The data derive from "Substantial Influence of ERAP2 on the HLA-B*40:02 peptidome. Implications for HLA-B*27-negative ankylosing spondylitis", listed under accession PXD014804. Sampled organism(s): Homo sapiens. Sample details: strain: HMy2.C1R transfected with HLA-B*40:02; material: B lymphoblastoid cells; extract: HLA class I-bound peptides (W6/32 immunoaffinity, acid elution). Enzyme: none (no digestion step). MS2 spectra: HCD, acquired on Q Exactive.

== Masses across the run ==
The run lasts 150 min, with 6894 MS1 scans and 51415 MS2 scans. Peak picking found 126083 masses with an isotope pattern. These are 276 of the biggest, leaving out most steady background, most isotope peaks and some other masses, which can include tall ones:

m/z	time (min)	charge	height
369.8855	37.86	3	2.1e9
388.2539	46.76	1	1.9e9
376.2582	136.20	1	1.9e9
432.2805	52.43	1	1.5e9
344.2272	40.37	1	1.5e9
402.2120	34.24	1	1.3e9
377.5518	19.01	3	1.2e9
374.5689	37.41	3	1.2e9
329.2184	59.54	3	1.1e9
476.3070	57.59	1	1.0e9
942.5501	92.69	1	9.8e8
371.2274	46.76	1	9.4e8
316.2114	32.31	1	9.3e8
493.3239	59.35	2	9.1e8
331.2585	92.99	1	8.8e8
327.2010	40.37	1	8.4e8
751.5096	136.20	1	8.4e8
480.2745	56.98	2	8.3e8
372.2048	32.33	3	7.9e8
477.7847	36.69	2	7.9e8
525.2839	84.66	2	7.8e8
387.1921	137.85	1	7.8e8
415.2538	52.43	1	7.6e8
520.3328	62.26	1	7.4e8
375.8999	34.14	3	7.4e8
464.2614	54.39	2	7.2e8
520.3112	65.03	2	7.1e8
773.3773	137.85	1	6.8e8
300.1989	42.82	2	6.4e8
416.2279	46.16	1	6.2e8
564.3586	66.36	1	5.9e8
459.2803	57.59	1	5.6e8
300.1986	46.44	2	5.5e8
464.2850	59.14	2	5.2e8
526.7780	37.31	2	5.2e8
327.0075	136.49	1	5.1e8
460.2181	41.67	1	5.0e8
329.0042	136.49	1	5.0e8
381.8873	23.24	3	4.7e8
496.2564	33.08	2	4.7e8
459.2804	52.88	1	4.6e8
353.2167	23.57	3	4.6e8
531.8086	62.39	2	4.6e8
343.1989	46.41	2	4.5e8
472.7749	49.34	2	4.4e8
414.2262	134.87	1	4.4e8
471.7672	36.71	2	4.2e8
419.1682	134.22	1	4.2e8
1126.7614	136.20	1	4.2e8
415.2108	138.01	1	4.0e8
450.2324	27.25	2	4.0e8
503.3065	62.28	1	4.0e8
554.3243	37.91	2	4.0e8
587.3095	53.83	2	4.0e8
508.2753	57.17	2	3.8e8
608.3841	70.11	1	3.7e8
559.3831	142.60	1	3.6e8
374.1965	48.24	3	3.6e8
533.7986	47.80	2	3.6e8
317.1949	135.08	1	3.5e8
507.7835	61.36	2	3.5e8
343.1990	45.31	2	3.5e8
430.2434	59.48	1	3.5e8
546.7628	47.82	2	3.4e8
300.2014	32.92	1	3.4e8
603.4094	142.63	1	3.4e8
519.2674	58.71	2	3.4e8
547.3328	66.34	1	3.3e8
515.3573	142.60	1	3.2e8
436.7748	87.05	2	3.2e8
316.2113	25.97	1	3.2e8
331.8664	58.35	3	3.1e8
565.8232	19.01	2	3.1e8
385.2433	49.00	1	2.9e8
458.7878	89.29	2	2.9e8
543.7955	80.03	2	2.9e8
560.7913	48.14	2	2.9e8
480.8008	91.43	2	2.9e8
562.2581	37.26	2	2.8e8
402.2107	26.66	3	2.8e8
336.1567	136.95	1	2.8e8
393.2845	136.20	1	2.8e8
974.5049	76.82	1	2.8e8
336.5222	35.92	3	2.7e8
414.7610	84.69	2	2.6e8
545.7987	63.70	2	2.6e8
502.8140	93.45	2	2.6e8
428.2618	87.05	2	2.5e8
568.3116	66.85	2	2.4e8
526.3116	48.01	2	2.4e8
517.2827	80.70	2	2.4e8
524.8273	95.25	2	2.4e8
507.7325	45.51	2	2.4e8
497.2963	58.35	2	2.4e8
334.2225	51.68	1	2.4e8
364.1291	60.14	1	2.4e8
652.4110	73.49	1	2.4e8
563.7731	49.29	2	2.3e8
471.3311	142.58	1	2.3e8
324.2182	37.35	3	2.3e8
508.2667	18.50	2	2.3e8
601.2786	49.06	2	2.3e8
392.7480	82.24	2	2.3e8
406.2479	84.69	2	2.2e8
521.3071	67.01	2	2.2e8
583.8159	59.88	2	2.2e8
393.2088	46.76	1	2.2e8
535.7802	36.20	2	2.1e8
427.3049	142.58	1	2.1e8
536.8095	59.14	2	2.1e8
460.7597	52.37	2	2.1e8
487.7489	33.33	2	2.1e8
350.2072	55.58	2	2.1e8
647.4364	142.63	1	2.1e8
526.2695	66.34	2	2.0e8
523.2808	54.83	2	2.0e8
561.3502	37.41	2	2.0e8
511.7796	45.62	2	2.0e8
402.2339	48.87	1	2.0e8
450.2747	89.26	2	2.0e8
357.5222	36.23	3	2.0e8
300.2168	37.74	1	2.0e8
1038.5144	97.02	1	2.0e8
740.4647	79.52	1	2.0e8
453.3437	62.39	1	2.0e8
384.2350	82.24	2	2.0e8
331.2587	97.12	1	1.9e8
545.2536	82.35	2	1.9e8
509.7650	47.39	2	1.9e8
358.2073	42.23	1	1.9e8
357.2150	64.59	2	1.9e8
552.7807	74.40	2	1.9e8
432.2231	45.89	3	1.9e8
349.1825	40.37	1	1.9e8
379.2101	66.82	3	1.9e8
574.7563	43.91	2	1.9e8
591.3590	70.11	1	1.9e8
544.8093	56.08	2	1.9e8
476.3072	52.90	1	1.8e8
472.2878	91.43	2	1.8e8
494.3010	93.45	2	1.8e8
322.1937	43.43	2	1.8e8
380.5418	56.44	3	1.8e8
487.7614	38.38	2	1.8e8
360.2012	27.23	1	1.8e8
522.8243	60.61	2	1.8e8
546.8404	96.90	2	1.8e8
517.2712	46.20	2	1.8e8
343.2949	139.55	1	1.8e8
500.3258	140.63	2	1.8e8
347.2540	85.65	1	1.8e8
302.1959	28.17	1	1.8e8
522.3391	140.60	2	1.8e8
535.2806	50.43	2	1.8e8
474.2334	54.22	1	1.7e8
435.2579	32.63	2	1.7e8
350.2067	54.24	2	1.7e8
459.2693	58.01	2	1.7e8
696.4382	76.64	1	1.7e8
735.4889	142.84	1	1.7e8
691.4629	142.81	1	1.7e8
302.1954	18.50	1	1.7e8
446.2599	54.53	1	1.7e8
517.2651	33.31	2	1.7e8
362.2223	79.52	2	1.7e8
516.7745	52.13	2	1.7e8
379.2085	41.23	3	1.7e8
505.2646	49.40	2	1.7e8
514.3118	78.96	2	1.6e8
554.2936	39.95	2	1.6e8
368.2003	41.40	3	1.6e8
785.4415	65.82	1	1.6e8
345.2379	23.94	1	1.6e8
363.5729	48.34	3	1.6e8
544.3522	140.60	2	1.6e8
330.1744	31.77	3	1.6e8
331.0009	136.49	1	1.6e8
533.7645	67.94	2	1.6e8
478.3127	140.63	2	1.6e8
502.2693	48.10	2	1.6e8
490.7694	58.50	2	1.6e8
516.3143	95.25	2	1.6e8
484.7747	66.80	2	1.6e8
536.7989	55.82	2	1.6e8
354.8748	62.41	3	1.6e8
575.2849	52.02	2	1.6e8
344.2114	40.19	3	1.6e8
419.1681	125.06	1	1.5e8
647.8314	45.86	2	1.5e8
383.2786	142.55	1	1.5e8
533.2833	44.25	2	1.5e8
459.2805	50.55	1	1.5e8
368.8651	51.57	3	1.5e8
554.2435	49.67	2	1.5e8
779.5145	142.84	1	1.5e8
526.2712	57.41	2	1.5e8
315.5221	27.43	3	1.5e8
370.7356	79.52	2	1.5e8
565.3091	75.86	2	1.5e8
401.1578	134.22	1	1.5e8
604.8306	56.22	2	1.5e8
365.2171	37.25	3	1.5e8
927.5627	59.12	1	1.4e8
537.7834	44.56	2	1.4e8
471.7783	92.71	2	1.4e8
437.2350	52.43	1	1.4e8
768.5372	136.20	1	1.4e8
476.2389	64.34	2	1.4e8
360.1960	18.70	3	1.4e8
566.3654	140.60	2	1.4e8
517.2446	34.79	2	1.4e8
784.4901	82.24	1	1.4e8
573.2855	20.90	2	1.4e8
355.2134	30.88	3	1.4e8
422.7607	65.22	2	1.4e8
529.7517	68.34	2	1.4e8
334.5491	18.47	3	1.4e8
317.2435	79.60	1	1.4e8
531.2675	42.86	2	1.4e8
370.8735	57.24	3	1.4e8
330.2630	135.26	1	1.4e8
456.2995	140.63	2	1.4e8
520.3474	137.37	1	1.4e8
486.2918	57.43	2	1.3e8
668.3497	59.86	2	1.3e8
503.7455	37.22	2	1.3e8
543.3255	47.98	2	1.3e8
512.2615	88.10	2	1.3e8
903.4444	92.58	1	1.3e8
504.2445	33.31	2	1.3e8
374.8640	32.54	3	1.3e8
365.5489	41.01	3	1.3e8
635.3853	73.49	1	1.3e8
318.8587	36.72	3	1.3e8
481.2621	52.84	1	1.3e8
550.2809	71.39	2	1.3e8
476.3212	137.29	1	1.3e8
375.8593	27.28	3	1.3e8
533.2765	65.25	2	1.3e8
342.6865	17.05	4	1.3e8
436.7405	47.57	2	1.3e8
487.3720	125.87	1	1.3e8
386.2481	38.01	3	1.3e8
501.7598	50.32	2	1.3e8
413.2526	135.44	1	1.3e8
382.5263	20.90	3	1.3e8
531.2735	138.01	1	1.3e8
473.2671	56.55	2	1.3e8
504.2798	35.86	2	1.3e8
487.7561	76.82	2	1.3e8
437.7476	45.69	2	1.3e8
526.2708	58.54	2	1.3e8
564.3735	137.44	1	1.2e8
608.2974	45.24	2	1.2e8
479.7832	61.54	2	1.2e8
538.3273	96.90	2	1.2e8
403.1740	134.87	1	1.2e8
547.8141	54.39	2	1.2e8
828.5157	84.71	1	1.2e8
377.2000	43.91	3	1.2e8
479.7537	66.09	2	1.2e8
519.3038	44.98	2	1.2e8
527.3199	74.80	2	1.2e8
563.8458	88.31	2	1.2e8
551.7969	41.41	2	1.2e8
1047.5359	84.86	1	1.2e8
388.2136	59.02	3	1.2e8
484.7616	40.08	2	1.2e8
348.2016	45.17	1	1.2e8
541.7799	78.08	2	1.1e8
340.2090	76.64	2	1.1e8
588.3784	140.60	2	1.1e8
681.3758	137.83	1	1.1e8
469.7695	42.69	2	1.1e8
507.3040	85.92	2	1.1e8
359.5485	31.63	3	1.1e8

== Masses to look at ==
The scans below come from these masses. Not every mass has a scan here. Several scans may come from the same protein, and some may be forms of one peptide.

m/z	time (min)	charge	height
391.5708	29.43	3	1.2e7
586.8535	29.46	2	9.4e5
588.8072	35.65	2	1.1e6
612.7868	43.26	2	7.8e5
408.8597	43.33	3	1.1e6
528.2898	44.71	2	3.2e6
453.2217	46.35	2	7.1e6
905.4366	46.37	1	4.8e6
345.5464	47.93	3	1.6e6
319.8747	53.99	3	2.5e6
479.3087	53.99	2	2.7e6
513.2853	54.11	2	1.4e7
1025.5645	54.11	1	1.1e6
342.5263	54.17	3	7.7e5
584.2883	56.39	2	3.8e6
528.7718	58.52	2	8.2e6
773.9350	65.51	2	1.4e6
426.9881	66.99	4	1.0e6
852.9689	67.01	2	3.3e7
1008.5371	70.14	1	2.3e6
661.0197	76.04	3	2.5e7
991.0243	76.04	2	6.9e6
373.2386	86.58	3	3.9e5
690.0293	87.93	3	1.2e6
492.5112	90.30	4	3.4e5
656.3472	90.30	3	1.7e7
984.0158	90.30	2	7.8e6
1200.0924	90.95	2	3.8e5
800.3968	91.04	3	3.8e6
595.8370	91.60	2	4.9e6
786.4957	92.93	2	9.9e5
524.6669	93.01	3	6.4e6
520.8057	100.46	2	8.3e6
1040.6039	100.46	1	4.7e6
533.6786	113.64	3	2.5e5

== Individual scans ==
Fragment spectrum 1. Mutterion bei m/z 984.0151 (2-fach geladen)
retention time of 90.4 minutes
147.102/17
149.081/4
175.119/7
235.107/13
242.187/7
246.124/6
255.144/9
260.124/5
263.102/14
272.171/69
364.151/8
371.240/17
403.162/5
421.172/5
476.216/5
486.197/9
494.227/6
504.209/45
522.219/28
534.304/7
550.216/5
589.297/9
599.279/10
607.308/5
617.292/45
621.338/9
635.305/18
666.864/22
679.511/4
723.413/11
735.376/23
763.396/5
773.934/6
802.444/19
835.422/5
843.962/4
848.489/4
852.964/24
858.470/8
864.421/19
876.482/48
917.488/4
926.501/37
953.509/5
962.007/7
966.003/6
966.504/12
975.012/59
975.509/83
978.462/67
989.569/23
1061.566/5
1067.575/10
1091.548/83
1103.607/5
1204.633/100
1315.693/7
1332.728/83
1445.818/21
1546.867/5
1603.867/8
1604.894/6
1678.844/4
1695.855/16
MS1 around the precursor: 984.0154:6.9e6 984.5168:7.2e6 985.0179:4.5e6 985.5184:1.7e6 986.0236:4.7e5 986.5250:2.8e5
What each peak is: 175.12 [y1] | 272.17 [y2] | 371.24 [y3] | 534.30 [y4] | 621.34 [y5] | 735.38 [y6] | 864.42 [y7] | 978.46 [y8] | 1091.55 [y9] | 1204.63 [y10] | 1332.73 [y11] | 666.86 [y11(2+)] | 1445.82 [y12] | 723.41 [y12(2+)] | 1546.87 [y13] | 773.93 [y13(2+)] | 1603.87 [y14] | 802.44 [y14(2+)] | 852.96 [y15(2+)] | 926.50 [y16(2+)] | 263.10 [b2] | 364.15 [b3] | 421.17 [b4] | 522.22 [b5] | 635.31 [b6] | 763.40 [b7] | 876.48 [b8] | 989.57 [b9] | 1103.61 [b10] | 1695.86 [b15] | 255.14 [y2-17] | 1315.69 [y11-17] | 843.96 [y15-18(2+)] | 917.49 [y16-18(2+)] | 403.16 [b4-18] | 504.21 [b5-18] | 617.29 [b6-18] | 858.47 [b8-18] | 1678.84 [b15-17] | 235.11 [a2] | 494.23 [a5] | 607.31 [a6] | 848.49 [a8] | 975.01 [precursor-18(2+)] | 975.51 [precursor-17(2+)] | 242.19 [internal IK] | 260.12 [internal TGT]
Best hit: DFTGTIKLLNENSYVPR - 99%
Source protein: Transferrin receptor protein 1 (TFRC, P02786)

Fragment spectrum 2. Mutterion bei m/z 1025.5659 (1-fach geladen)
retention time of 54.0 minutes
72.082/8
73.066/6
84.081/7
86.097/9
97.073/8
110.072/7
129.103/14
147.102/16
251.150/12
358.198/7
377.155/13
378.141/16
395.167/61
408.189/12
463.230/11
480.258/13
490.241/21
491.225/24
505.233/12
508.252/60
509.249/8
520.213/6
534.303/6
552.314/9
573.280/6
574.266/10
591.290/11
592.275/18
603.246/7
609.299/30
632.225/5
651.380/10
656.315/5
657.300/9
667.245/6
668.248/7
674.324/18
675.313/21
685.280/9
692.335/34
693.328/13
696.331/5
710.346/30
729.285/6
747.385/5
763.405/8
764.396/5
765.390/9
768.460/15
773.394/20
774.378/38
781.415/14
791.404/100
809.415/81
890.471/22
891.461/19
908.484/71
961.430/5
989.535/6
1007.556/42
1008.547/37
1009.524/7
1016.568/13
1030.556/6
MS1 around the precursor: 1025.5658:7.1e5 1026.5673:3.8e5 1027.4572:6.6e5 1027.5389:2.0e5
What each peak is: 768.46 [y7] | 395.17 [b3] | 508.25 [b4] | 609.30 [b5] | 710.35 [b6] | 809.42 [b7] | 908.48 [b8] | 490.24 [b4-18] | 491.23 [b4-17] | 591.29 [b5-18] | 592.28 [b5-17] | 692.34 [b6-18] | 791.40 [b7-18] | 890.47 [b8-18] | 891.46 [b8-17] | 480.26 [a4] | 781.42 [a7] | 1007.56 [precursor-18] | 251.15 [internal HI] | 72.08 [immonium V] | 86.10 [immonium L/I] | 110.07 [immonium H]
Best hit: QEHITTVVV - 99%
Source protein: AP-4 complex subunit beta-1 (AP4B1, Q9Y6B7)

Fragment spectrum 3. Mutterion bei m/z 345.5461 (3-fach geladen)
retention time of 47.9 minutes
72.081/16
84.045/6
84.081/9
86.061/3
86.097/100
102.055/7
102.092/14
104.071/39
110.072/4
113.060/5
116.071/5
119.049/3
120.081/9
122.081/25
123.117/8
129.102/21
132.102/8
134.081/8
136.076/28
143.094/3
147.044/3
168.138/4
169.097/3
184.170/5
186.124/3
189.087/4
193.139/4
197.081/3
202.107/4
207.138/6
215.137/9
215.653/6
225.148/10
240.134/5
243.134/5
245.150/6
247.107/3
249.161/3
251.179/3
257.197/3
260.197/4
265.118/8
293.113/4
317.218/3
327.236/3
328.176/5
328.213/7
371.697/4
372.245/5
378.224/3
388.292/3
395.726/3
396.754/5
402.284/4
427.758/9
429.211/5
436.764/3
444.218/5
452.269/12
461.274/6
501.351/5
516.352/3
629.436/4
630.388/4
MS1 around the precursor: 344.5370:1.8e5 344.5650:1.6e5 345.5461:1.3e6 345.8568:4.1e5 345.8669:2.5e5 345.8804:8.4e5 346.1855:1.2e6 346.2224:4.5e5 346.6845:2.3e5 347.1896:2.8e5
What each peak is: 132.10 [y1] | 260.20 [y2] | 388.29 [y3] | 516.35 [y4] | 629.44 [y5] | 396.75 [y6(2+)] | 461.27 [y7(2+)] | 243.13 [b2] | 452.27 [b7(2+)] | 215.14 [a2] | 84.05 [immonium E-18] | 84.08 [immonium K-17] | 86.10 [immonium L/I] | 102.06 [immonium E] | 136.08 [immonium Y]
Best hit: IEYLQKKL - 99%
Source protein: E3 ubiquitin-protein ligase BRE1A (RNF20, Q5VTR2)

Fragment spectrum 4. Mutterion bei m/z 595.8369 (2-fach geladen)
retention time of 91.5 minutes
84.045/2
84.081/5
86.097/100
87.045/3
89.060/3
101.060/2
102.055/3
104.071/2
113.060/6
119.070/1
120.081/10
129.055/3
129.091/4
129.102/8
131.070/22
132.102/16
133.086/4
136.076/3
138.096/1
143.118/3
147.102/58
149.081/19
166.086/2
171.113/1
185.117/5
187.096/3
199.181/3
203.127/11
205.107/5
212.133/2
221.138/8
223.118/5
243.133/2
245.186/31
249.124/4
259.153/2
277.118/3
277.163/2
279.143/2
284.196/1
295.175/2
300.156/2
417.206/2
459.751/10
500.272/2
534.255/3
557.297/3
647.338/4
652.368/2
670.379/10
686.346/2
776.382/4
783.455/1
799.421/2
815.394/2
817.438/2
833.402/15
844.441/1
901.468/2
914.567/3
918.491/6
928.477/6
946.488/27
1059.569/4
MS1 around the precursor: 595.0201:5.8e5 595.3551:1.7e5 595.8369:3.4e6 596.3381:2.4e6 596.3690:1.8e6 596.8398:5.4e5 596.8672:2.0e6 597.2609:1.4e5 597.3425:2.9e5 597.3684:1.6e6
What each peak is: 132.10 [y1] | 245.19 [y2] | 277.12 [b2] | 534.26 [b4] | 647.34 [b5] | 776.38 [b6] | 833.40 [b7] | 417.21 [b7(2+)] | 946.49 [b8] | 1059.57 [b9] | 815.39 [b7-18] | 928.48 [b8-18] | 249.12 [a2] | 918.49 [a8] | 143.12 [internal GI-28] | 171.11 [internal GI] | 243.13 [internal EL] | 284.20 [internal GIL] | 300.16 [internal LEG] | 500.27 [internal EKEL] | 84.05 [immonium E-18] | 84.08 [immonium K-17] | 86.10 [immonium L/I] | 102.06 [immonium E] | 120.08 [immonium F]
Best hit: FEKELEGILL - 99%
Source protein: Protein OS-9 (OS9, Q13438)

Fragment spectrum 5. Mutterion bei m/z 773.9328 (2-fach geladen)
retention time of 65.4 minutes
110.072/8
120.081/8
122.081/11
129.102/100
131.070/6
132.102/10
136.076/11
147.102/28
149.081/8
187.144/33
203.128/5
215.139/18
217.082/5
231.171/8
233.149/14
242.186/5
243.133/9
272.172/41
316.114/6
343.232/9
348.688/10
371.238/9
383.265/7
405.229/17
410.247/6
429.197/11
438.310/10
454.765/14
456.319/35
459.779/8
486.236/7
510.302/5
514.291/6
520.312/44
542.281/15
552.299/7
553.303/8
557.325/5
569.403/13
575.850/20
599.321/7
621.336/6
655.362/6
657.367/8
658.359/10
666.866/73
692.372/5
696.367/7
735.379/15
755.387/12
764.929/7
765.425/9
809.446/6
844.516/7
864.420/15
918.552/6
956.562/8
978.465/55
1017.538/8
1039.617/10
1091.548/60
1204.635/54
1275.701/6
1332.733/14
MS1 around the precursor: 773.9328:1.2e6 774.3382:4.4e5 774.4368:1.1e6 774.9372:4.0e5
Against scan 1, this peptide measures about 420.16 Da lighter. Shared peaks include that scan's y5, y6, y7, y8, y9, y10, y11 and y11(2+). Shifted by that mass: scan 1's b6 to 215.14 (b2 here), b7 to 343.23 (b3 here), b8 to 456.32 (b4 here), b9 to 569.40 (b5 here), b15 to 1275.70 (b11 here).
What each peak is: 272.17 [y2] | 371.24 [y3] | 621.34 [y5] | 735.38 [y6] | 864.42 [y7] | 978.47 [y8] | 1091.55 [y9] | 1204.64 [y10] | 1332.73 [y11] | 666.87 [y11(2+)] | 215.14 [b2] | 343.23 [b3] | 456.32 [b4] | 569.40 [b5] | 1275.70 [b11] | 658.36 [y11-17(2+)] | 438.31 [b4-18] | 454.77 [b8-18(2+)] | 187.14 [a2] | 764.93 [precursor-18(2+)] | 765.43 [precursor-17(2+)] | 242.19 [internal IK] | 136.08 [immonium Y]
Best hit: TIKLLNENSYVPR - 99%
Source protein: Transferrin receptor protein 1 (TFRC, P02786)

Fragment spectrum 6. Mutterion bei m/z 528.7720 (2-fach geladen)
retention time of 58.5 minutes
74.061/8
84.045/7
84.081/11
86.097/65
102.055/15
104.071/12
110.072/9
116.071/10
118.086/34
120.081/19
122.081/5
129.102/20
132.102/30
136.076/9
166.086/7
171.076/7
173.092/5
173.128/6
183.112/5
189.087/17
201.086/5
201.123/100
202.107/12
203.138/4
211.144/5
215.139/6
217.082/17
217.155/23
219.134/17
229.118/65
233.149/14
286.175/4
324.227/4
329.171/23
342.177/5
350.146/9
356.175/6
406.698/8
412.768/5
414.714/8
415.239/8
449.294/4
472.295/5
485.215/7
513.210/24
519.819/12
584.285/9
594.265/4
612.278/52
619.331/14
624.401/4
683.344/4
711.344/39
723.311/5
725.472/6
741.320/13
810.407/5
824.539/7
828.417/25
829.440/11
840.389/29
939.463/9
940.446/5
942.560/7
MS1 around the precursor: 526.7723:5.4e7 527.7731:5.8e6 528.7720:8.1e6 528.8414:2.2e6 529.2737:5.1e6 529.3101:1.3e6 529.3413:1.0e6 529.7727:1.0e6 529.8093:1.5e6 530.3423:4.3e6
What each peak is: 118.09 [y1] | 217.16 [y2] | 828.42 [y7] | 414.71 [y7(2+)] | 229.12 [b2] | 741.32 [b6] | 840.39 [b7] | 939.46 [b8] | 810.41 [y7-18] | 723.31 [b6-18] | 201.12 [a2] | 350.15 [internal PDH] | 513.21 [internal PDHY] | 612.28 [internal PDHYV] | 711.34 [internal PDHYVV] | 84.05 [immonium E-18] | 102.06 [immonium E] | 110.07 [immonium H] | 136.08 [immonium Y]
Best hit: VEPDHYVVV - 98%
Source protein: Transferrin receptor protein 1 (TFRC, P02786)

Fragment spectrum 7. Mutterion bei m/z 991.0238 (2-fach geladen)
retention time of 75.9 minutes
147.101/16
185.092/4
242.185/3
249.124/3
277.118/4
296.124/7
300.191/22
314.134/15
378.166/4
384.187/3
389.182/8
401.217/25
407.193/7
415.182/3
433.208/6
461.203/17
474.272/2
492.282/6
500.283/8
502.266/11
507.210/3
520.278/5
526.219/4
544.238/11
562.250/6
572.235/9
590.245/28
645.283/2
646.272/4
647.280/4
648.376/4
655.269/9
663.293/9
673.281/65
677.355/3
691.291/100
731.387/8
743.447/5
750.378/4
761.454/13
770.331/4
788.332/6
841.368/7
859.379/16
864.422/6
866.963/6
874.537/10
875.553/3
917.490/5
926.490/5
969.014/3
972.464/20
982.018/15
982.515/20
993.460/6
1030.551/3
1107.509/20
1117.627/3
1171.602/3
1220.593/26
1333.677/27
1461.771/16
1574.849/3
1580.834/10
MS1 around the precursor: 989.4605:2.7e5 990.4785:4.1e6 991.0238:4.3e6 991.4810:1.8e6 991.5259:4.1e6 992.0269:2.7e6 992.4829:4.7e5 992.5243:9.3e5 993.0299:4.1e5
What each peak is: 401.22 [y3] | 500.28 [y4] | 750.38 [y6] | 864.42 [y7] | 993.46 [y8] | 1107.51 [y9] | 1220.59 [y10] | 1333.68 [y11] | 1461.77 [y12] | 731.39 [y12(2+)] | 1574.85 [y13] | 866.96 [y15(2+)] | 249.12 [b2] | 407.19 [b4] | 520.28 [b5] | 648.38 [b6] | 761.45 [b7] | 874.54 [b8] | 1117.63 [b10] | 1580.83 [b14] | 917.49 [b16(2+)] | 384.19 [y3-17] | 389.18 [b4-18] | 502.27 [b5-18] | 743.45 [b7-18] | 492.28 [a5] | 982.02 [precursor-18(2+)] | 982.52 [precursor-17(2+)]
Best hit: FTGTIKLLNENSYVPRE - 99%
Source protein: Transferrin receptor protein 1 (TFRC, P02786)

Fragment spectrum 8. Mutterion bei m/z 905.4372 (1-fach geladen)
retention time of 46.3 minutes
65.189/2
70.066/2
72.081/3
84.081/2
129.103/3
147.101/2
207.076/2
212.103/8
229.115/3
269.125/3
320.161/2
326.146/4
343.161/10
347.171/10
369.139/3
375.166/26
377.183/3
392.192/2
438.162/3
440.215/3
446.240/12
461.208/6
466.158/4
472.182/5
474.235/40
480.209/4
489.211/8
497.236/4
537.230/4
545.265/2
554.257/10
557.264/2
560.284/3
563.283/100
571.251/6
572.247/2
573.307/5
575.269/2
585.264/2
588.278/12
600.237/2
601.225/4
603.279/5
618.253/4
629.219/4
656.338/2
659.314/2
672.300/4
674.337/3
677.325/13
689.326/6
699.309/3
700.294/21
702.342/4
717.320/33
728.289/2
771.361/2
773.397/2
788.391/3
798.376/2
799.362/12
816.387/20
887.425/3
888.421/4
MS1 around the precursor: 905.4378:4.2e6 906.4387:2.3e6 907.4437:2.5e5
What each peak is: 563.28 [y6] | 677.33 [y7] | 343.16 [b3] | 440.22 [b4] | 497.24 [b5] | 554.26 [b6] | 717.32 [b7] | 816.39 [b8] | 480.21 [b5-17] | 537.23 [b6-17] | 699.31 [b7-18] | 700.29 [b7-17] | 798.38 [b8-18] | 799.36 [b8-17] | 689.33 [a7] | 788.39 [a8] | 887.43 [precursor-18] | 212.10 [internal NP] | 269.13 [internal NPG] | 320.16 [internal GYV] | 326.15 [internal NPGG] | 375.17 [internal PGGY] | 377.18 [internal GGYV] | 474.24 [internal PGGYV] | 70.07 [immonium P] | 72.08 [immonium V]
Best hit: VENPGGYVA - 99%
Source protein: Transferrin receptor protein 1 (TFRC, P02786)

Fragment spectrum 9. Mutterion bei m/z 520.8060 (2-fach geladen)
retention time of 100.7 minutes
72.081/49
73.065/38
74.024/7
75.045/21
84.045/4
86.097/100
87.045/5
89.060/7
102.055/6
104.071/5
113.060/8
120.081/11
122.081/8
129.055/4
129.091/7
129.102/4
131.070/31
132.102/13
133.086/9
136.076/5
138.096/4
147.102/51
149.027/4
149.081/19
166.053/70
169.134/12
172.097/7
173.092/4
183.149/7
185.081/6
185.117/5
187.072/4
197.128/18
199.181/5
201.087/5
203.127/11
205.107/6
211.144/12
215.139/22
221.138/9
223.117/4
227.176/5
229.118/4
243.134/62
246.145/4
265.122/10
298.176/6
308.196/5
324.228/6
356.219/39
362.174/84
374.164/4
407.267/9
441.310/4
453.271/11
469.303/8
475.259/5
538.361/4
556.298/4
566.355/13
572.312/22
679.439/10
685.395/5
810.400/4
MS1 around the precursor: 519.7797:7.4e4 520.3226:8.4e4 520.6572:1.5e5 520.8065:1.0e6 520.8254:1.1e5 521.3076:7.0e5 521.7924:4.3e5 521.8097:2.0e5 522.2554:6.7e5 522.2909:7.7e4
What each peak is: 166.05 [y1] | 265.12 [y2] | 362.17 [y3] | 475.26 [y4] | 572.31 [y5] | 685.40 [y6] | 243.13 [b2] | 356.22 [b3] | 469.30 [b4] | 566.36 [b5] | 679.44 [b6] | 298.18 [y3-64] | 215.14 [a2] | 441.31 [a4] | 538.36 [a5] | 169.13 [internal PV-28] | 183.15 [internal LP-28] | 197.13 [internal PV] | 199.18 [internal IL-28] | 211.14 [internal LP] | 227.18 [internal IL] | 308.20 [internal PLP] | 324.23 [internal ILP] | 407.27 [internal PLPV] | 453.27 [internal EILP] | 72.08 [immonium V] | 84.05 [immonium E-18] | 86.10 [immonium L/I] | 102.06 [immonium E]
Best hit: IEILPLPVM[Oxidation] - 99%
Source protein: Protein OS-9 (OS9, Q13438)

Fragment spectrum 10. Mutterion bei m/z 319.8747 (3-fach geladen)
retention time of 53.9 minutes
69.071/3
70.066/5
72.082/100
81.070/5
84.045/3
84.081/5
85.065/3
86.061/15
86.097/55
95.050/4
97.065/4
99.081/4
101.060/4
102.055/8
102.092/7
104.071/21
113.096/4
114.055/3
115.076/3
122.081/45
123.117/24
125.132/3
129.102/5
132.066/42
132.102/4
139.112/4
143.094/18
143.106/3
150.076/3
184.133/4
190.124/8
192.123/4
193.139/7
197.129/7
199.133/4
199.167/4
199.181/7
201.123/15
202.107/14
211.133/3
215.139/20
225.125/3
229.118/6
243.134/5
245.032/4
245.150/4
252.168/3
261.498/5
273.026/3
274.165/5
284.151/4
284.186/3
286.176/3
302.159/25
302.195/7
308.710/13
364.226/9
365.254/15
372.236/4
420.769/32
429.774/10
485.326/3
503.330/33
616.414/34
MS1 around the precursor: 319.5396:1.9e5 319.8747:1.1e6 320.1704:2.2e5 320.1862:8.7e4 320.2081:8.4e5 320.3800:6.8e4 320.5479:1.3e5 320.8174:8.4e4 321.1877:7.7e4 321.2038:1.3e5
What each peak is: 132.10 [y1] | 503.33 [y4] | 252.17 [y4(2+)] | 616.41 [y5] | 308.71 [y5(2+)] | 365.25 [y6(2+)] | 429.77 [y7(2+)] | 229.12 [b2] | 420.77 [y7-18(2+)] | 201.12 [a2] | 215.14 [internal EL-28] | 225.13 [internal EL-18] | 243.13 [internal EL] | 372.24 [internal SRK] | 72.08 [immonium V] | 84.05 [immonium E-18] | 84.08 [immonium K-17] | 86.10 [immonium L/I] | 102.06 [immonium E]
Best hit: VELLSRKL - 99%
Source protein: E3 ubiquitin-protein ligase BRE1A (RNF20, Q5VTR2)

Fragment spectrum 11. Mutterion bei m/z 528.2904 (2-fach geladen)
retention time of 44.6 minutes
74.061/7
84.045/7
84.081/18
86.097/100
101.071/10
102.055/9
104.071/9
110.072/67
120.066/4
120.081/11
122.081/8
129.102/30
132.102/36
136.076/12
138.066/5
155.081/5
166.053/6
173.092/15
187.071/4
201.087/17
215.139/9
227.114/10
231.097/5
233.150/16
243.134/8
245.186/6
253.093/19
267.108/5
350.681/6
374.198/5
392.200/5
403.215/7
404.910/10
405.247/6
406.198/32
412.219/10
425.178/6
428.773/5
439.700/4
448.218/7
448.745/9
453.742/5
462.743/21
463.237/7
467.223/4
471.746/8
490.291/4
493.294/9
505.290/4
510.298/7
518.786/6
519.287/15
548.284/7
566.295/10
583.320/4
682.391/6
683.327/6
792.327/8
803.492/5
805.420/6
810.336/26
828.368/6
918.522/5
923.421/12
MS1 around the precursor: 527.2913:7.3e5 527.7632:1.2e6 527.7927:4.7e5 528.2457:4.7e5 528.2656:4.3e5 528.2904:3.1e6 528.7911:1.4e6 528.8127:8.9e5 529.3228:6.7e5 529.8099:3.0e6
What each peak is: 132.10 [y1] | 233.15 [y2] | 490.29 [y4] | 803.49 [y7] | 918.52 [y8] | 253.09 [b2] | 467.22 [b4] | 566.30 [b5] | 412.22 [b7(2+)] | 462.74 [b8(2+)] | 215.14 [y2-18] | 548.28 [b5-18] | 805.42 [b7-18] | 403.22 [b7-18(2+)] | 453.74 [b8-18(2+)] | 519.29 [precursor-18(2+)] | 231.10 [internal ET] | 74.06 [immonium T] | 84.05 [immonium E-18] | 84.08 [immonium K-17] | 86.10 [immonium L/I] | 102.06 [immonium E] | 110.07 [immonium H]
Best hit: HDLTVKETI - 99%
Source protein: WD and tetratricopeptide repeats protein 1 (WDTC1, Q8N5D0)

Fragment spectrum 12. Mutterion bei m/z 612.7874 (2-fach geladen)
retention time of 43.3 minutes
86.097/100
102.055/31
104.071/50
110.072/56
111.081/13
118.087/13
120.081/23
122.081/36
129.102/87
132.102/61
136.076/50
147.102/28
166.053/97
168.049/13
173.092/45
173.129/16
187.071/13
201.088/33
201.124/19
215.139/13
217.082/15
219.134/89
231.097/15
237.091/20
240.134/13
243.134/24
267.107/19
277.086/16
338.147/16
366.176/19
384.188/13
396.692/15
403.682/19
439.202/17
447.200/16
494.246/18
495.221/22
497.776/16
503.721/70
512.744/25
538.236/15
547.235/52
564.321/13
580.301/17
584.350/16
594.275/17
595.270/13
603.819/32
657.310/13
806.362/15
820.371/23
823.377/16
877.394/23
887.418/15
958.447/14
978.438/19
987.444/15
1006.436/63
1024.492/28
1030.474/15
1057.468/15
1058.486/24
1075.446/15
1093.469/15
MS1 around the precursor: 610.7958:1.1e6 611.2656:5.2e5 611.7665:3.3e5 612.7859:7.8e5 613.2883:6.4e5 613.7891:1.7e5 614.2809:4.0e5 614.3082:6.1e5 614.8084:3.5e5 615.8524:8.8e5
What each peak is: 132.10 [y1] | 219.13 [y2] | 887.42 [y7] | 1024.49 [y8] | 512.74 [y8(2+)] | 201.09 [b2] | 338.15 [b3] | 494.25 [b4] | 657.31 [b5] | 820.37 [b6] | 877.39 [b7] | 439.20 [b7(2+)] | 1006.44 [b8] | 503.72 [b8(2+)] | 1093.47 [b9] | 547.24 [b9(2+)] | 201.12 [y2-18] | 1075.45 [b9-18] | 538.24 [b9-18(2+)] | 173.09 [a2] | 978.44 [a8] | 187.07 [internal GE] | 217.08 [internal ES] | 267.11 [internal EH] | 86.10 [immonium L/I] | 102.06 [immonium E] | 110.07 [immonium H] | 136.08 [immonium Y]
Best hit: AEHRYYGESL - 99%
Source protein: Lysosomal Pro-X carboxypeptidase (PRCP, P42785)

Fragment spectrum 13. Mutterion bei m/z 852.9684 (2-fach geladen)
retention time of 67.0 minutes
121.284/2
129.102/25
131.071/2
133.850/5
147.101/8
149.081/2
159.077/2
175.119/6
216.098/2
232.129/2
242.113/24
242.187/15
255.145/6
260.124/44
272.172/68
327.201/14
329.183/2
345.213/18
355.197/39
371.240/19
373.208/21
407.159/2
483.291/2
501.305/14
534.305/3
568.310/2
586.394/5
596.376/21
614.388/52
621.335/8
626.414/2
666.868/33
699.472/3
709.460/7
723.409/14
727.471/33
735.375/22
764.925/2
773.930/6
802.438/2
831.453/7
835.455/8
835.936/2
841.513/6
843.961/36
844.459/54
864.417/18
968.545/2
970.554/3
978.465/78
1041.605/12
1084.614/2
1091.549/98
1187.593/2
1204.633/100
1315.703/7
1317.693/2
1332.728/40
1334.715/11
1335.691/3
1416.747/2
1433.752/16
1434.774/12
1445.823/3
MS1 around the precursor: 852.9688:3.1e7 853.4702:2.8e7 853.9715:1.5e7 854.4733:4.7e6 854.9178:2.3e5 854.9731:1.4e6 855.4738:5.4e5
Against scan 5, this peptide measures about 158.07 Da heavier. Recurring here: that scan's y5, y6, y7, y8, y9, y10, y11 and y11(2+). Shifted by that mass: scan 5's b2 to 373.21 (b4 here), b3 to 501.31 (b5 here), b4 to 614.39 (b6 here), b5 to 727.47 (b7 here), b11 to 1433.75 (b13 here).
What each peak is: 175.12 [y1] | 272.17 [y2] | 371.24 [y3] | 534.31 [y4] | 621.34 [y5] | 735.38 [y6] | 864.42 [y7] | 978.47 [y8] | 1091.55 [y9] | 1204.63 [y10] | 1332.73 [y11] | 666.87 [y11(2+)] | 1445.82 [y12] | 723.41 [y12(2+)] | 773.93 [y13(2+)] | 802.44 [y14(2+)] | 159.08 [b2] | 260.12 [b3] | 373.21 [b4] | 501.31 [b5] | 614.39 [b6] | 727.47 [b7] | 841.51 [b8] | 970.55 [b9] | 1433.75 [b13] | 255.15 [y2-17] | 1315.70 [y11-17] | 764.93 [y13-18(2+)] | 242.11 [b3-18] | 355.20 [b4-18] | 483.29 [b5-18] | 596.38 [b6-18] | 709.46 [b7-18] | 1416.75 [b13-17] | 232.13 [a3] | 345.21 [a4] | 586.39 [a6] | 699.47 [a7] | 843.96 [precursor-18(2+)] | 844.46 [precursor-17(2+)] | 242.19 [internal IK]
Best hit: TGTIKLLNENSYVPR - 99%
Source protein: Transferrin receptor protein 1 (TFRC, P02786)

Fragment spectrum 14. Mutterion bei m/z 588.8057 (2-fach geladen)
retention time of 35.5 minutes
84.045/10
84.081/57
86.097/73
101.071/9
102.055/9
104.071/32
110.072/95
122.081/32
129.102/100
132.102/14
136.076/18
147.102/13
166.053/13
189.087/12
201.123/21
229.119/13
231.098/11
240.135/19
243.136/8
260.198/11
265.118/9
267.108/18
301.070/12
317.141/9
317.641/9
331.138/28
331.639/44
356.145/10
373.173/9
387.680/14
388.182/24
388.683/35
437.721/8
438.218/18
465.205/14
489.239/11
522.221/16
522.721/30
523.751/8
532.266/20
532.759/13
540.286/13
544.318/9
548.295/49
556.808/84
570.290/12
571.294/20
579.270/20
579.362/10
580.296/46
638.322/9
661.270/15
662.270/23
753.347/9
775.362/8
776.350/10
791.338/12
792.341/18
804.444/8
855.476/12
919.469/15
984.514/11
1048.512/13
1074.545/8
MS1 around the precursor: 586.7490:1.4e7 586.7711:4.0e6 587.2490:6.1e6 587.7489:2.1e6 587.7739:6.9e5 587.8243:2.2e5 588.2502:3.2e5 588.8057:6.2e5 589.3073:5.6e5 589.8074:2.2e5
What each peak is: 132.10 [y1] | 544.32 [y4] | 804.44 [y6] | 919.47 [y7] | 1048.51 [y8] | 373.17 [b3] | 243.14 [y2-17] | 855.48 [y7-64] | 984.51 [y8-64] | 240.14 [b2-18] | 356.15 [b3-17] | 556.81 [precursor-64(2+)] | 580.30 [precursor-17(2+)] | 84.05 [immonium E-18] | 84.08 [immonium K-17] | 86.10 [immonium L/I] | 101.07 [immonium Q] | 102.06 [immonium E]
Best hit: KEDM[Oxidation]LQRQL - 99%
Source protein: Rho guanine nucleotide exchange factor 18 (ARHGEF18, Q6ZSZ5)

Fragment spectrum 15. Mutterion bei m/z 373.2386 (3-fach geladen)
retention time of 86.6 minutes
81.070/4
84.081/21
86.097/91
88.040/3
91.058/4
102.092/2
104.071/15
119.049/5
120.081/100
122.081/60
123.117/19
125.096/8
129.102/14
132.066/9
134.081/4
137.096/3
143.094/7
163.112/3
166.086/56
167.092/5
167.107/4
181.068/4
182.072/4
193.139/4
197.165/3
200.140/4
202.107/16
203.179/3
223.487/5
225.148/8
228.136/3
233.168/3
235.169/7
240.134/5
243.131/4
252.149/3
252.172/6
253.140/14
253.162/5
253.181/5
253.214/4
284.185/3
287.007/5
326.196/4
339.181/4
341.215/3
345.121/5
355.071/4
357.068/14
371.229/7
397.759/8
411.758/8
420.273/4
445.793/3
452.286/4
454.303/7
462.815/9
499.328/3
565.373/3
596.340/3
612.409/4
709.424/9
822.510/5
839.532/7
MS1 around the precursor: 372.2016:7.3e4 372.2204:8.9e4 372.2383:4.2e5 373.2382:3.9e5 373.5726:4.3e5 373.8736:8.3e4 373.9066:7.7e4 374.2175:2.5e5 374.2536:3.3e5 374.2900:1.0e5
What each peak is: 166.09 [y1] | 371.23 [b3] | 499.33 [b4] | 612.41 [b5] | 839.53 [b7] | 420.27 [b7(2+)] | 240.13 [b2-18] | 822.51 [b7-17] | 411.76 [b7-17(2+)] | 200.14 [internal LN-28] | 228.14 [internal LN] | 454.30 [internal ILNI] | 84.08 [immonium K-17] | 86.10 [immonium L/I] | 120.08 [immonium F] | 167.09 [y1+i]
Best hit: KEIKILNIF - 99%
Source protein: Transferrin receptor protein 1 (TFRC, P02786)

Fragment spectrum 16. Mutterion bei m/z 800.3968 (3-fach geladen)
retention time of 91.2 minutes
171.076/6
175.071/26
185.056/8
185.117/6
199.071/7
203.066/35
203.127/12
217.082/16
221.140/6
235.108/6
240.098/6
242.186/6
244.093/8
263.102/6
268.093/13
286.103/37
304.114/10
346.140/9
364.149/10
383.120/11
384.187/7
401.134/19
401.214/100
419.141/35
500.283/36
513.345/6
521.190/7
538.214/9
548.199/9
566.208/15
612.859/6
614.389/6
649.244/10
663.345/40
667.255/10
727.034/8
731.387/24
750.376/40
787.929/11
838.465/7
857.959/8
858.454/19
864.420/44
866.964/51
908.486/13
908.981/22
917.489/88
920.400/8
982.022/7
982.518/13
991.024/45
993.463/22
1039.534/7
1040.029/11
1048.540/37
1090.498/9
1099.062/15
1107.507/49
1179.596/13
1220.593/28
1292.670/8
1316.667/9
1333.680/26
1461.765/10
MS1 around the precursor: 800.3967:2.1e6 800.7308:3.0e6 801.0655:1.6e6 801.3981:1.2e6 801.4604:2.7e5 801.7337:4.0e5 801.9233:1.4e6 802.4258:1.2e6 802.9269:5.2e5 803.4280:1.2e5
Compared with scan 7, this peptide measures about 418.14 Da heavier. The peaks in common include that scan's y7, y8, y9, y10, y11, y12, y12(2+) and y15(2+). Moved by the same mass: scan 7's b2 to 667.26 (b6 here), b7 to 1179.60 (b11 here), b8 to 1292.67 (b12 here).
What each peak is: 401.21 [y3] | 500.28 [y4] | 663.35 [y5] | 750.38 [y6] | 864.42 [y7] | 993.46 [y8] | 1107.51 [y9] | 1220.59 [y10] | 1333.68 [y11] | 1461.77 [y12] | 731.39 [y12(2+)] | 787.93 [y13(2+)] | 866.96 [y15(2+)] | 917.49 [y16(2+)] | 991.02 [y17(2+)] | 1048.54 [y18(2+)] | 1099.06 [y19(2+)] | 203.07 [b2] | 304.11 [b3] | 419.14 [b4] | 566.21 [b5] | 667.26 [b6] | 1179.60 [b11] | 1292.67 [b12] | 384.19 [y3-17] | 857.96 [y15-18(2+)] | 858.45 [y15-17(2+)] | 908.49 [y16-18(2+)] | 908.98 [y16-17(2+)] | 982.02 [y17-18(2+)] | 982.52 [y17-17(2+)] | 1039.53 [y18-18(2+)] | 1040.03 [y18-17(2+)] | 185.06 [b2-18] | 286.10 [b3-18] | 401.13 [b4-18] | 548.20 [b5-18] | 649.24 [b6-18] | 920.40 [b9-18] | 175.07 [a2] | 538.21 [a5] | 199.07 [internal TD-18] | 217.08 [internal TD] | 235.11 [internal DF-28] | 242.19 [internal IK] | 244.09 [internal NE] | 263.10 [internal DF] | 346.14 [internal TDF-18] | 364.15 [internal TDF]
Best hit: DSTDFTGTIKLLNENSYVPRE - 99%
Source protein: Transferrin receptor protein 1 (TFRC, P02786)

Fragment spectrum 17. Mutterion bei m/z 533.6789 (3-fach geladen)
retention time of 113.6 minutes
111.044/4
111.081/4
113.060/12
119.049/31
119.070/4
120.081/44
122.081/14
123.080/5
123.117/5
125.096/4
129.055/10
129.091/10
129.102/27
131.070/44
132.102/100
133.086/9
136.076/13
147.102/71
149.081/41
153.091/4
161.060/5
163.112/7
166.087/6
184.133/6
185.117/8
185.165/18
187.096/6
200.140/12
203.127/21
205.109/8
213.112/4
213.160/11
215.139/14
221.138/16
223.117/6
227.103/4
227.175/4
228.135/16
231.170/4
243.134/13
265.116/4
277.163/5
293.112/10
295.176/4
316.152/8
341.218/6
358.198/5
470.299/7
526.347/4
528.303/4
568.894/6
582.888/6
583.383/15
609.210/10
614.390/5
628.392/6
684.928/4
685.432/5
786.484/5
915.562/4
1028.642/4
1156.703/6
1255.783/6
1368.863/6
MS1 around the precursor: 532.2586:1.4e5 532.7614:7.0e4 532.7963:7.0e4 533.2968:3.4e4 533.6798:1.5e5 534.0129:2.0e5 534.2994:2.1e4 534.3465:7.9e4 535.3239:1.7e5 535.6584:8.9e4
What each peak is: 132.10 [y1] | 231.17 [y2] | 213.16 [b2] | 470.30 [b4] | 583.38 [b5] | 526.35 [b9(2+)] | 582.89 [b10(2+)] | 1368.86 [b12] | 684.93 [b12(2+)] | 685.43 [y12-17(2+)] | 185.17 [a2] | 341.22 [internal ILN] | 120.08 [immonium F]
Best hit: VLKEIKILNIFGVI - 99%
Source protein: Transferrin receptor protein 1 (TFRC, P02786)

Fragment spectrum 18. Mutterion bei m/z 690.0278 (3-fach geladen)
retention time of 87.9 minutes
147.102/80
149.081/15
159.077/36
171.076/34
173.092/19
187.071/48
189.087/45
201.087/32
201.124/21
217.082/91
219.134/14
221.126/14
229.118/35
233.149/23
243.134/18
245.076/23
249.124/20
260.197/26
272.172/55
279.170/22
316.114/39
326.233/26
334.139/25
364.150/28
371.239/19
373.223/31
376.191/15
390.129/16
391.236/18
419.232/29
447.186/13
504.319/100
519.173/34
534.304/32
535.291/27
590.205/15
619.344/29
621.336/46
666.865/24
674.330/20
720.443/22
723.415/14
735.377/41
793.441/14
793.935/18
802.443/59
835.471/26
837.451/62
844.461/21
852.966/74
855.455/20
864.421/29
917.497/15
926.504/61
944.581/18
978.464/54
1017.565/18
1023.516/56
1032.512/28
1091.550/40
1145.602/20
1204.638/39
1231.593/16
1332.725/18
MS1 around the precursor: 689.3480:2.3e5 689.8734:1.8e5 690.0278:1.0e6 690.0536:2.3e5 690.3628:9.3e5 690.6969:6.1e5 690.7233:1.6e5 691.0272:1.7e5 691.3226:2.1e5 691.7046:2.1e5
Relative to scan 1, this peptide measures about 101.05 Da heavier. Shared peaks include that scan's y8, y9, y11, y11(2+), y12(2+), y14(2+), y15(2+) and y16(2+). Moved by the same mass: that scan's b2 to 364.15 (b3 here).
What each peak is: 272.17 [y2] | 371.24 [y3] | 534.30 [y4] | 621.34 [y5] | 735.38 [y6] | 864.42 [y7] | 978.46 [y8] | 1091.55 [y9] | 1332.73 [y11] | 666.87 [y11(2+)] | 723.42 [y12(2+)] | 802.44 [y14(2+)] | 852.97 [y15(2+)] | 926.50 [y16(2+)] | 217.08 [b2] | 364.15 [b3] | 793.44 [y14-18(2+)] | 793.94 [y14-17(2+)] | 844.46 [y15-17(2+)] | 917.50 [y16-18(2+)] | 447.19 [b4-18] | 189.09 [a2] | 159.08 [internal TG] | 249.12 [internal FT]
Best hit: TDFTGTIKLLNENSYVPR - 99%
Source protein: Transferrin receptor protein 1 (TFRC, P02786)

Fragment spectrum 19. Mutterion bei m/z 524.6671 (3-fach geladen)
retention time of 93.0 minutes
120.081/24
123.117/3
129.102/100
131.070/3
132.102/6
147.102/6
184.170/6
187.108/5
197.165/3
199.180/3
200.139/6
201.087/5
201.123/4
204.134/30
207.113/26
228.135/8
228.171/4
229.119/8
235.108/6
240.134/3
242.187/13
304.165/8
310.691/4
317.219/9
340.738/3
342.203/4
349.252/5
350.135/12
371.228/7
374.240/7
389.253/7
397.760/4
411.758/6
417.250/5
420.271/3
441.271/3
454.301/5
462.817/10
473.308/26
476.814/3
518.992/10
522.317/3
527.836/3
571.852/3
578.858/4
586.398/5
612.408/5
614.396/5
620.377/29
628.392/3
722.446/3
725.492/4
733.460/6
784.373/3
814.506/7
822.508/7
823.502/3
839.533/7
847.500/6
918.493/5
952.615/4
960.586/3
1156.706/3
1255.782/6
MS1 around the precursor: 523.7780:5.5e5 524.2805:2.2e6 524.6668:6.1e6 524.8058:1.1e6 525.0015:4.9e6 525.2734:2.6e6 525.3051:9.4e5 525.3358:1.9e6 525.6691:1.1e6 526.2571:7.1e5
Against scan 15, the neutral mass is about 454.29 Da heavier. The peaks in common include that scan's b3, b5, b7 and b7(2+). Moved by the same mass: scan 15's y1 to 620.38 (y6 here).
What each peak is: 204.13 [y2] | 317.22 [y3] | 473.31 [y5] | 620.38 [y6] | 310.69 [y6(2+)] | 733.46 [y7] | 847.50 [y8] | 960.59 [y9] | 722.45 [y13(2+)] | 371.23 [b3] | 612.41 [b5] | 725.49 [b6] | 839.53 [b7] | 420.27 [b7(2+)] | 952.62 [b8] | 476.81 [b8(2+)] | 1156.71 [b10] | 578.86 [b10(2+)] | 1255.78 [b11] | 628.39 [b11(2+)] | 187.11 [y2-17] | 240.13 [b2-18] | 822.51 [b7-17] | 411.76 [b7-17(2+)] | 518.99 [precursor-17(3+)] | 200.14 [internal LN-28] | 228.14 [internal LN] | 242.19 [internal IK] | 304.17 [internal FGV] | 417.25 [internal IFGV] | 454.30 [internal ILNI] | 120.08 [immonium F]
Best hit: KEIKILNIFGVIKG - 99%
Source protein: Transferrin receptor protein 1 (TFRC, P02786)

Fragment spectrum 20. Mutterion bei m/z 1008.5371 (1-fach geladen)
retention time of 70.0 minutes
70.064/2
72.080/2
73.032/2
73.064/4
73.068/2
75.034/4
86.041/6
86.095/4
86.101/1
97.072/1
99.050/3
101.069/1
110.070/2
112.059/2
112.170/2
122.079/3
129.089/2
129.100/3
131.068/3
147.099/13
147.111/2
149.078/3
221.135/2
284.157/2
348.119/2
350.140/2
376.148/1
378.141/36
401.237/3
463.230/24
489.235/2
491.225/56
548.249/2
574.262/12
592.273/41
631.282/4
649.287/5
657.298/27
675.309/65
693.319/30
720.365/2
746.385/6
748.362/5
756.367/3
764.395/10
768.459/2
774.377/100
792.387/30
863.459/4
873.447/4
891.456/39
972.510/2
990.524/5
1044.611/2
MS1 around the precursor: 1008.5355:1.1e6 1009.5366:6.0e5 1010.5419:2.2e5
Relative to scan 2, the neutral mass is about 17.03 Da lighter. Shared peaks include scan 2's y7. Shifted by that mass: scan 2's b3 to 378.14, b4 to 491.23, b5 to 592.27, b6 to 693.32, b7 to 792.39.
What each peak is: 768.46 [y7] | 378.14 [b3] | 491.23 [b4] | 592.27 [b5] | 693.32 [b6] | 792.39 [b7] | 891.46 [b8] | 574.26 [b5-18] | 675.31 [b6-18] | 774.38 [b7-18] | 873.45 [b8-18] | 463.23 [a4] | 764.40 [a7] | 863.46 [a8] | 990.52 [precursor-18] | 401.24 [internal TTVV] | 72.08 [immonium V] | 86.10 [immonium L/I] | 101.07 [immonium Q] | 110.07 [immonium H]
Best hit: [Gln->pyro-Glu]-QEHITTVVV - 99%
Source protein: AP-4 complex subunit beta-1 (AP4B1, Q9Y6B7)

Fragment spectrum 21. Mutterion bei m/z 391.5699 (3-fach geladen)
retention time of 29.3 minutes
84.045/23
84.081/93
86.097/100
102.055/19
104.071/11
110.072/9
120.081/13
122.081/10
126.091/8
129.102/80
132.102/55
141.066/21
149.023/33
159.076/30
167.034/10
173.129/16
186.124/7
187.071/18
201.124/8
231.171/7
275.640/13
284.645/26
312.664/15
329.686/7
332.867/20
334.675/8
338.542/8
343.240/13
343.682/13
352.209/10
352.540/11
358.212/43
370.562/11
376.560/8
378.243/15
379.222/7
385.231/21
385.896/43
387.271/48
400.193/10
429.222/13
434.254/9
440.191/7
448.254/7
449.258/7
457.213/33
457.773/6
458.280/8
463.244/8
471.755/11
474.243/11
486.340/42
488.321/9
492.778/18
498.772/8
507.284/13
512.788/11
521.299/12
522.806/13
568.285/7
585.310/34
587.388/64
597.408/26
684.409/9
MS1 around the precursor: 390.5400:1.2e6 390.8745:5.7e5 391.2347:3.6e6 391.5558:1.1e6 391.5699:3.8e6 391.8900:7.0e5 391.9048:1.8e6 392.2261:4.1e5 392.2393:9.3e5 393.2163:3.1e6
What each peak is: 132.10 [y1] | 231.17 [y2] | 387.27 [y3] | 486.34 [y4] | 458.28 [y8(2+)] | 522.81 [y9(2+)] | 512.79 [b9-17(2+)] | 385.90 [precursor-17(3+)] | 84.05 [immonium E-18] | 84.08 [immonium K-17] | 86.10 [immonium L/I] | 102.06 [immonium E]
Best hit: KETTNLVRVL - 90%
Source protein: WD and tetratricopeptide repeats protein 1 (WDTC1, Q8N5D0)

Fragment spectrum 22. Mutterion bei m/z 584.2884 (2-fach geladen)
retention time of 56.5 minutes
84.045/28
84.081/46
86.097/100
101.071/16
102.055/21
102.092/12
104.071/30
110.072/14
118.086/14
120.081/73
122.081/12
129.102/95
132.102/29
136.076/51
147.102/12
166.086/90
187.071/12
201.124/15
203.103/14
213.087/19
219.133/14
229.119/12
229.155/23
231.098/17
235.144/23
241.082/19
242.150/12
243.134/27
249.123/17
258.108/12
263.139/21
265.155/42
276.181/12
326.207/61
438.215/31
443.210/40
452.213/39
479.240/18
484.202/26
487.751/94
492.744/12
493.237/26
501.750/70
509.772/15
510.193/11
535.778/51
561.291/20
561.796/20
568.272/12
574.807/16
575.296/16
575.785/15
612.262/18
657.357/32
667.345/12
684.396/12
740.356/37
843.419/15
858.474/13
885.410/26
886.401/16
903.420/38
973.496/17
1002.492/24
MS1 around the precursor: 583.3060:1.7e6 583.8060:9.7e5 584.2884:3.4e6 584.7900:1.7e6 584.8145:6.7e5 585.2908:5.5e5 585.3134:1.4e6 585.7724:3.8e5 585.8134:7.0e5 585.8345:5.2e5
What each peak is: 166.09 [y1] | 265.16 [y2] | 241.08 [b2] | 484.20 [b4] | 612.26 [b5] | 740.36 [b6] | 903.42 [b7] | 452.21 [b7(2+)] | 1002.49 [b8] | 501.75 [b8(2+)] | 667.35 [y5-17] | 885.41 [b7-18] | 886.40 [b7-17] | 443.21 [b7-18(2+)] | 492.74 [b8-18(2+)] | 493.24 [b8-17(2+)] | 84.05 [a1] | 213.09 [a2] | 84.08 [immonium K-17] | 101.07 [immonium Q] | 102.06 [immonium E] | 120.08 [immonium F] | 136.08 [immonium Y]
Best hit: [Gln->pyro-Glu]-QEKDQKYVF - 99%
Source protein: Rho guanine nucleotide exchange factor 18 (ARHGEF18, Q6ZSZ5)

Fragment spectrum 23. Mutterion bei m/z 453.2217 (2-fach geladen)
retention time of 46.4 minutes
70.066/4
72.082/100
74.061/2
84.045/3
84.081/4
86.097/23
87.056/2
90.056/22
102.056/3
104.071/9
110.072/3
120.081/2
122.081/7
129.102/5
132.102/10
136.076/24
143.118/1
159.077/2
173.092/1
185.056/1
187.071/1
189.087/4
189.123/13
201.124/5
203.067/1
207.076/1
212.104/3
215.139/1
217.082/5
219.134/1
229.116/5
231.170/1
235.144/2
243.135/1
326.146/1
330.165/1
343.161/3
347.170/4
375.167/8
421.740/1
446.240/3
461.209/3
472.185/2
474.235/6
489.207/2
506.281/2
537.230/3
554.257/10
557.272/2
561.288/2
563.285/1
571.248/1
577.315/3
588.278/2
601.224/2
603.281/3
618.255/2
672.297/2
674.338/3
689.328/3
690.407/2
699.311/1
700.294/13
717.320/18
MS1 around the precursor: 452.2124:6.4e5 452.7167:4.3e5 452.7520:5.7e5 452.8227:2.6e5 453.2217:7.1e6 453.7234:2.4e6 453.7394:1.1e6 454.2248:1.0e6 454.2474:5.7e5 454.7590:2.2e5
The same neutral mass as scan 8, in a different charge state and at about the same time. The peaks in common include that scan's b3, b6, b7 and y6.
What each peak is: 90.06 [y1] | 189.12 [y2] | 563.29 [y6] | 229.12 [b2] | 343.16 [b3] | 554.26 [b6] | 717.32 [b7] | 537.23 [b6-17] | 699.31 [b7-18] | 700.29 [b7-17] | 201.12 [a2] | 689.33 [a7] | 212.10 [internal NP] | 326.15 [internal NPGG] | 375.17 [internal PGGY] | 474.24 [internal PGGYV] | 70.07 [immonium P] | 72.08 [immonium V] | 84.05 [immonium E-18] | 87.06 [immonium N] | 102.06 [immonium E] | 136.08 [immonium Y]
Best hit: VENPGGYVA - 98%
Source protein: Transferrin receptor protein 1 (TFRC, P02786)

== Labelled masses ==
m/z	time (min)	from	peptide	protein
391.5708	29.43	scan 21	KETTNLVRVL	WDTC1
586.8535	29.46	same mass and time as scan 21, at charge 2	KETTNLVRVL	WDTC1
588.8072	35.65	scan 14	KEDM[Oxidation]LQRQL	ARHGEF18
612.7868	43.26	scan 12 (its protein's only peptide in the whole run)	AEHRYYGESL	PRCP (rests on one peptide)
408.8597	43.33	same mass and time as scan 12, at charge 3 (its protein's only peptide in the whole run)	AEHRYYGESL	PRCP (rests on one peptide)
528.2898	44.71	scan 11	HDLTVKETI	WDTC1
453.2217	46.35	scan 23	VENPGGYVA	TFRC
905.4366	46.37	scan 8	VENPGGYVA	TFRC
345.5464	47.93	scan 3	IEYLQKKL	RNF20
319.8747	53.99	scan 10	VELLSRKL	RNF20
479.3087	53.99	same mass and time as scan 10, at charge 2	VELLSRKL	RNF20
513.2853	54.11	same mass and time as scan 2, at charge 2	QEHITTVVV	AP4B1
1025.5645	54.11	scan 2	QEHITTVVV	AP4B1
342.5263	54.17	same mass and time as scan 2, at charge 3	QEHITTVVV	AP4B1
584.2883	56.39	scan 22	[Gln->pyro-Glu]-QEKDQKYVF	ARHGEF18
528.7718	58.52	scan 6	VEPDHYVVV	TFRC
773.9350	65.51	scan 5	TIKLLNENSYVPR	TFRC
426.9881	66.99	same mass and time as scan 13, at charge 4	TGTIKLLNENSYVPR	TFRC
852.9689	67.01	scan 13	TGTIKLLNENSYVPR	TFRC
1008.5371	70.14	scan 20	[Gln->pyro-Glu]-QEHITTVVV	AP4B1
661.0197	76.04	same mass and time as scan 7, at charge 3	FTGTIKLLNENSYVPRE	TFRC
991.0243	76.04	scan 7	FTGTIKLLNENSYVPRE	TFRC
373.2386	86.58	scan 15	KEIKILNIF	TFRC
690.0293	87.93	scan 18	TDFTGTIKLLNENSYVPR	TFRC
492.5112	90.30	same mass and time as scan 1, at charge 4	DFTGTIKLLNENSYVPR	TFRC
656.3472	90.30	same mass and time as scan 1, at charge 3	DFTGTIKLLNENSYVPR	TFRC
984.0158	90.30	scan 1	DFTGTIKLLNENSYVPR	TFRC
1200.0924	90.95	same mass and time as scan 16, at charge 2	DSTDFTGTIKLLNENSYVPRE	TFRC
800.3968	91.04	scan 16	DSTDFTGTIKLLNENSYVPRE	TFRC
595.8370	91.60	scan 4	FEKELEGILL	OS9
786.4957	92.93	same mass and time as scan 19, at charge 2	KEIKILNIFGVIKG	TFRC
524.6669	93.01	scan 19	KEIKILNIFGVIKG	TFRC
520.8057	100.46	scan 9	IEILPLPVM[Oxidation]	OS9
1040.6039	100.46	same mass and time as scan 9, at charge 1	IEILPLPVM[Oxidation]	OS9
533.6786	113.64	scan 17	VLKEIKILNIFGVI	TFRC

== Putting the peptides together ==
- Scans 1, 5, 6, 7, 8, 13, 15, 16, 17, 18, 19 and 23: 11 peptides of Transferrin receptor protein 1 (TFRC, P02786). These scans cover residues 136-156, 213-221, 380-395 and 397-405 of its 760 residues.
- Scans 3 and 10: 2 peptides of E3 ubiquitin-protein ligase BRE1A (RNF20, Q5VTR2). These scans cover residues 199-206 and 711-718 of its 975 residues.
- Scans 4 and 9: 2 peptides of Protein OS-9 (OS9, Q13438). These scans cover residues 43-51 and 436-445 of its 667 residues.
- Scans 11 and 21: 2 peptides of WD and tetratricopeptide repeats protein 1 (WDTC1, Q8N5D0). These scans cover residues 119-127 and 567-576 of its 677 residues.
- Scans 14 and 22: 2 peptides of Rho guanine nucleotide exchange factor 18 (ARHGEF18, Q6ZSZ5). These scans cover residues 677-685 and 716-724 of its 1361 residues.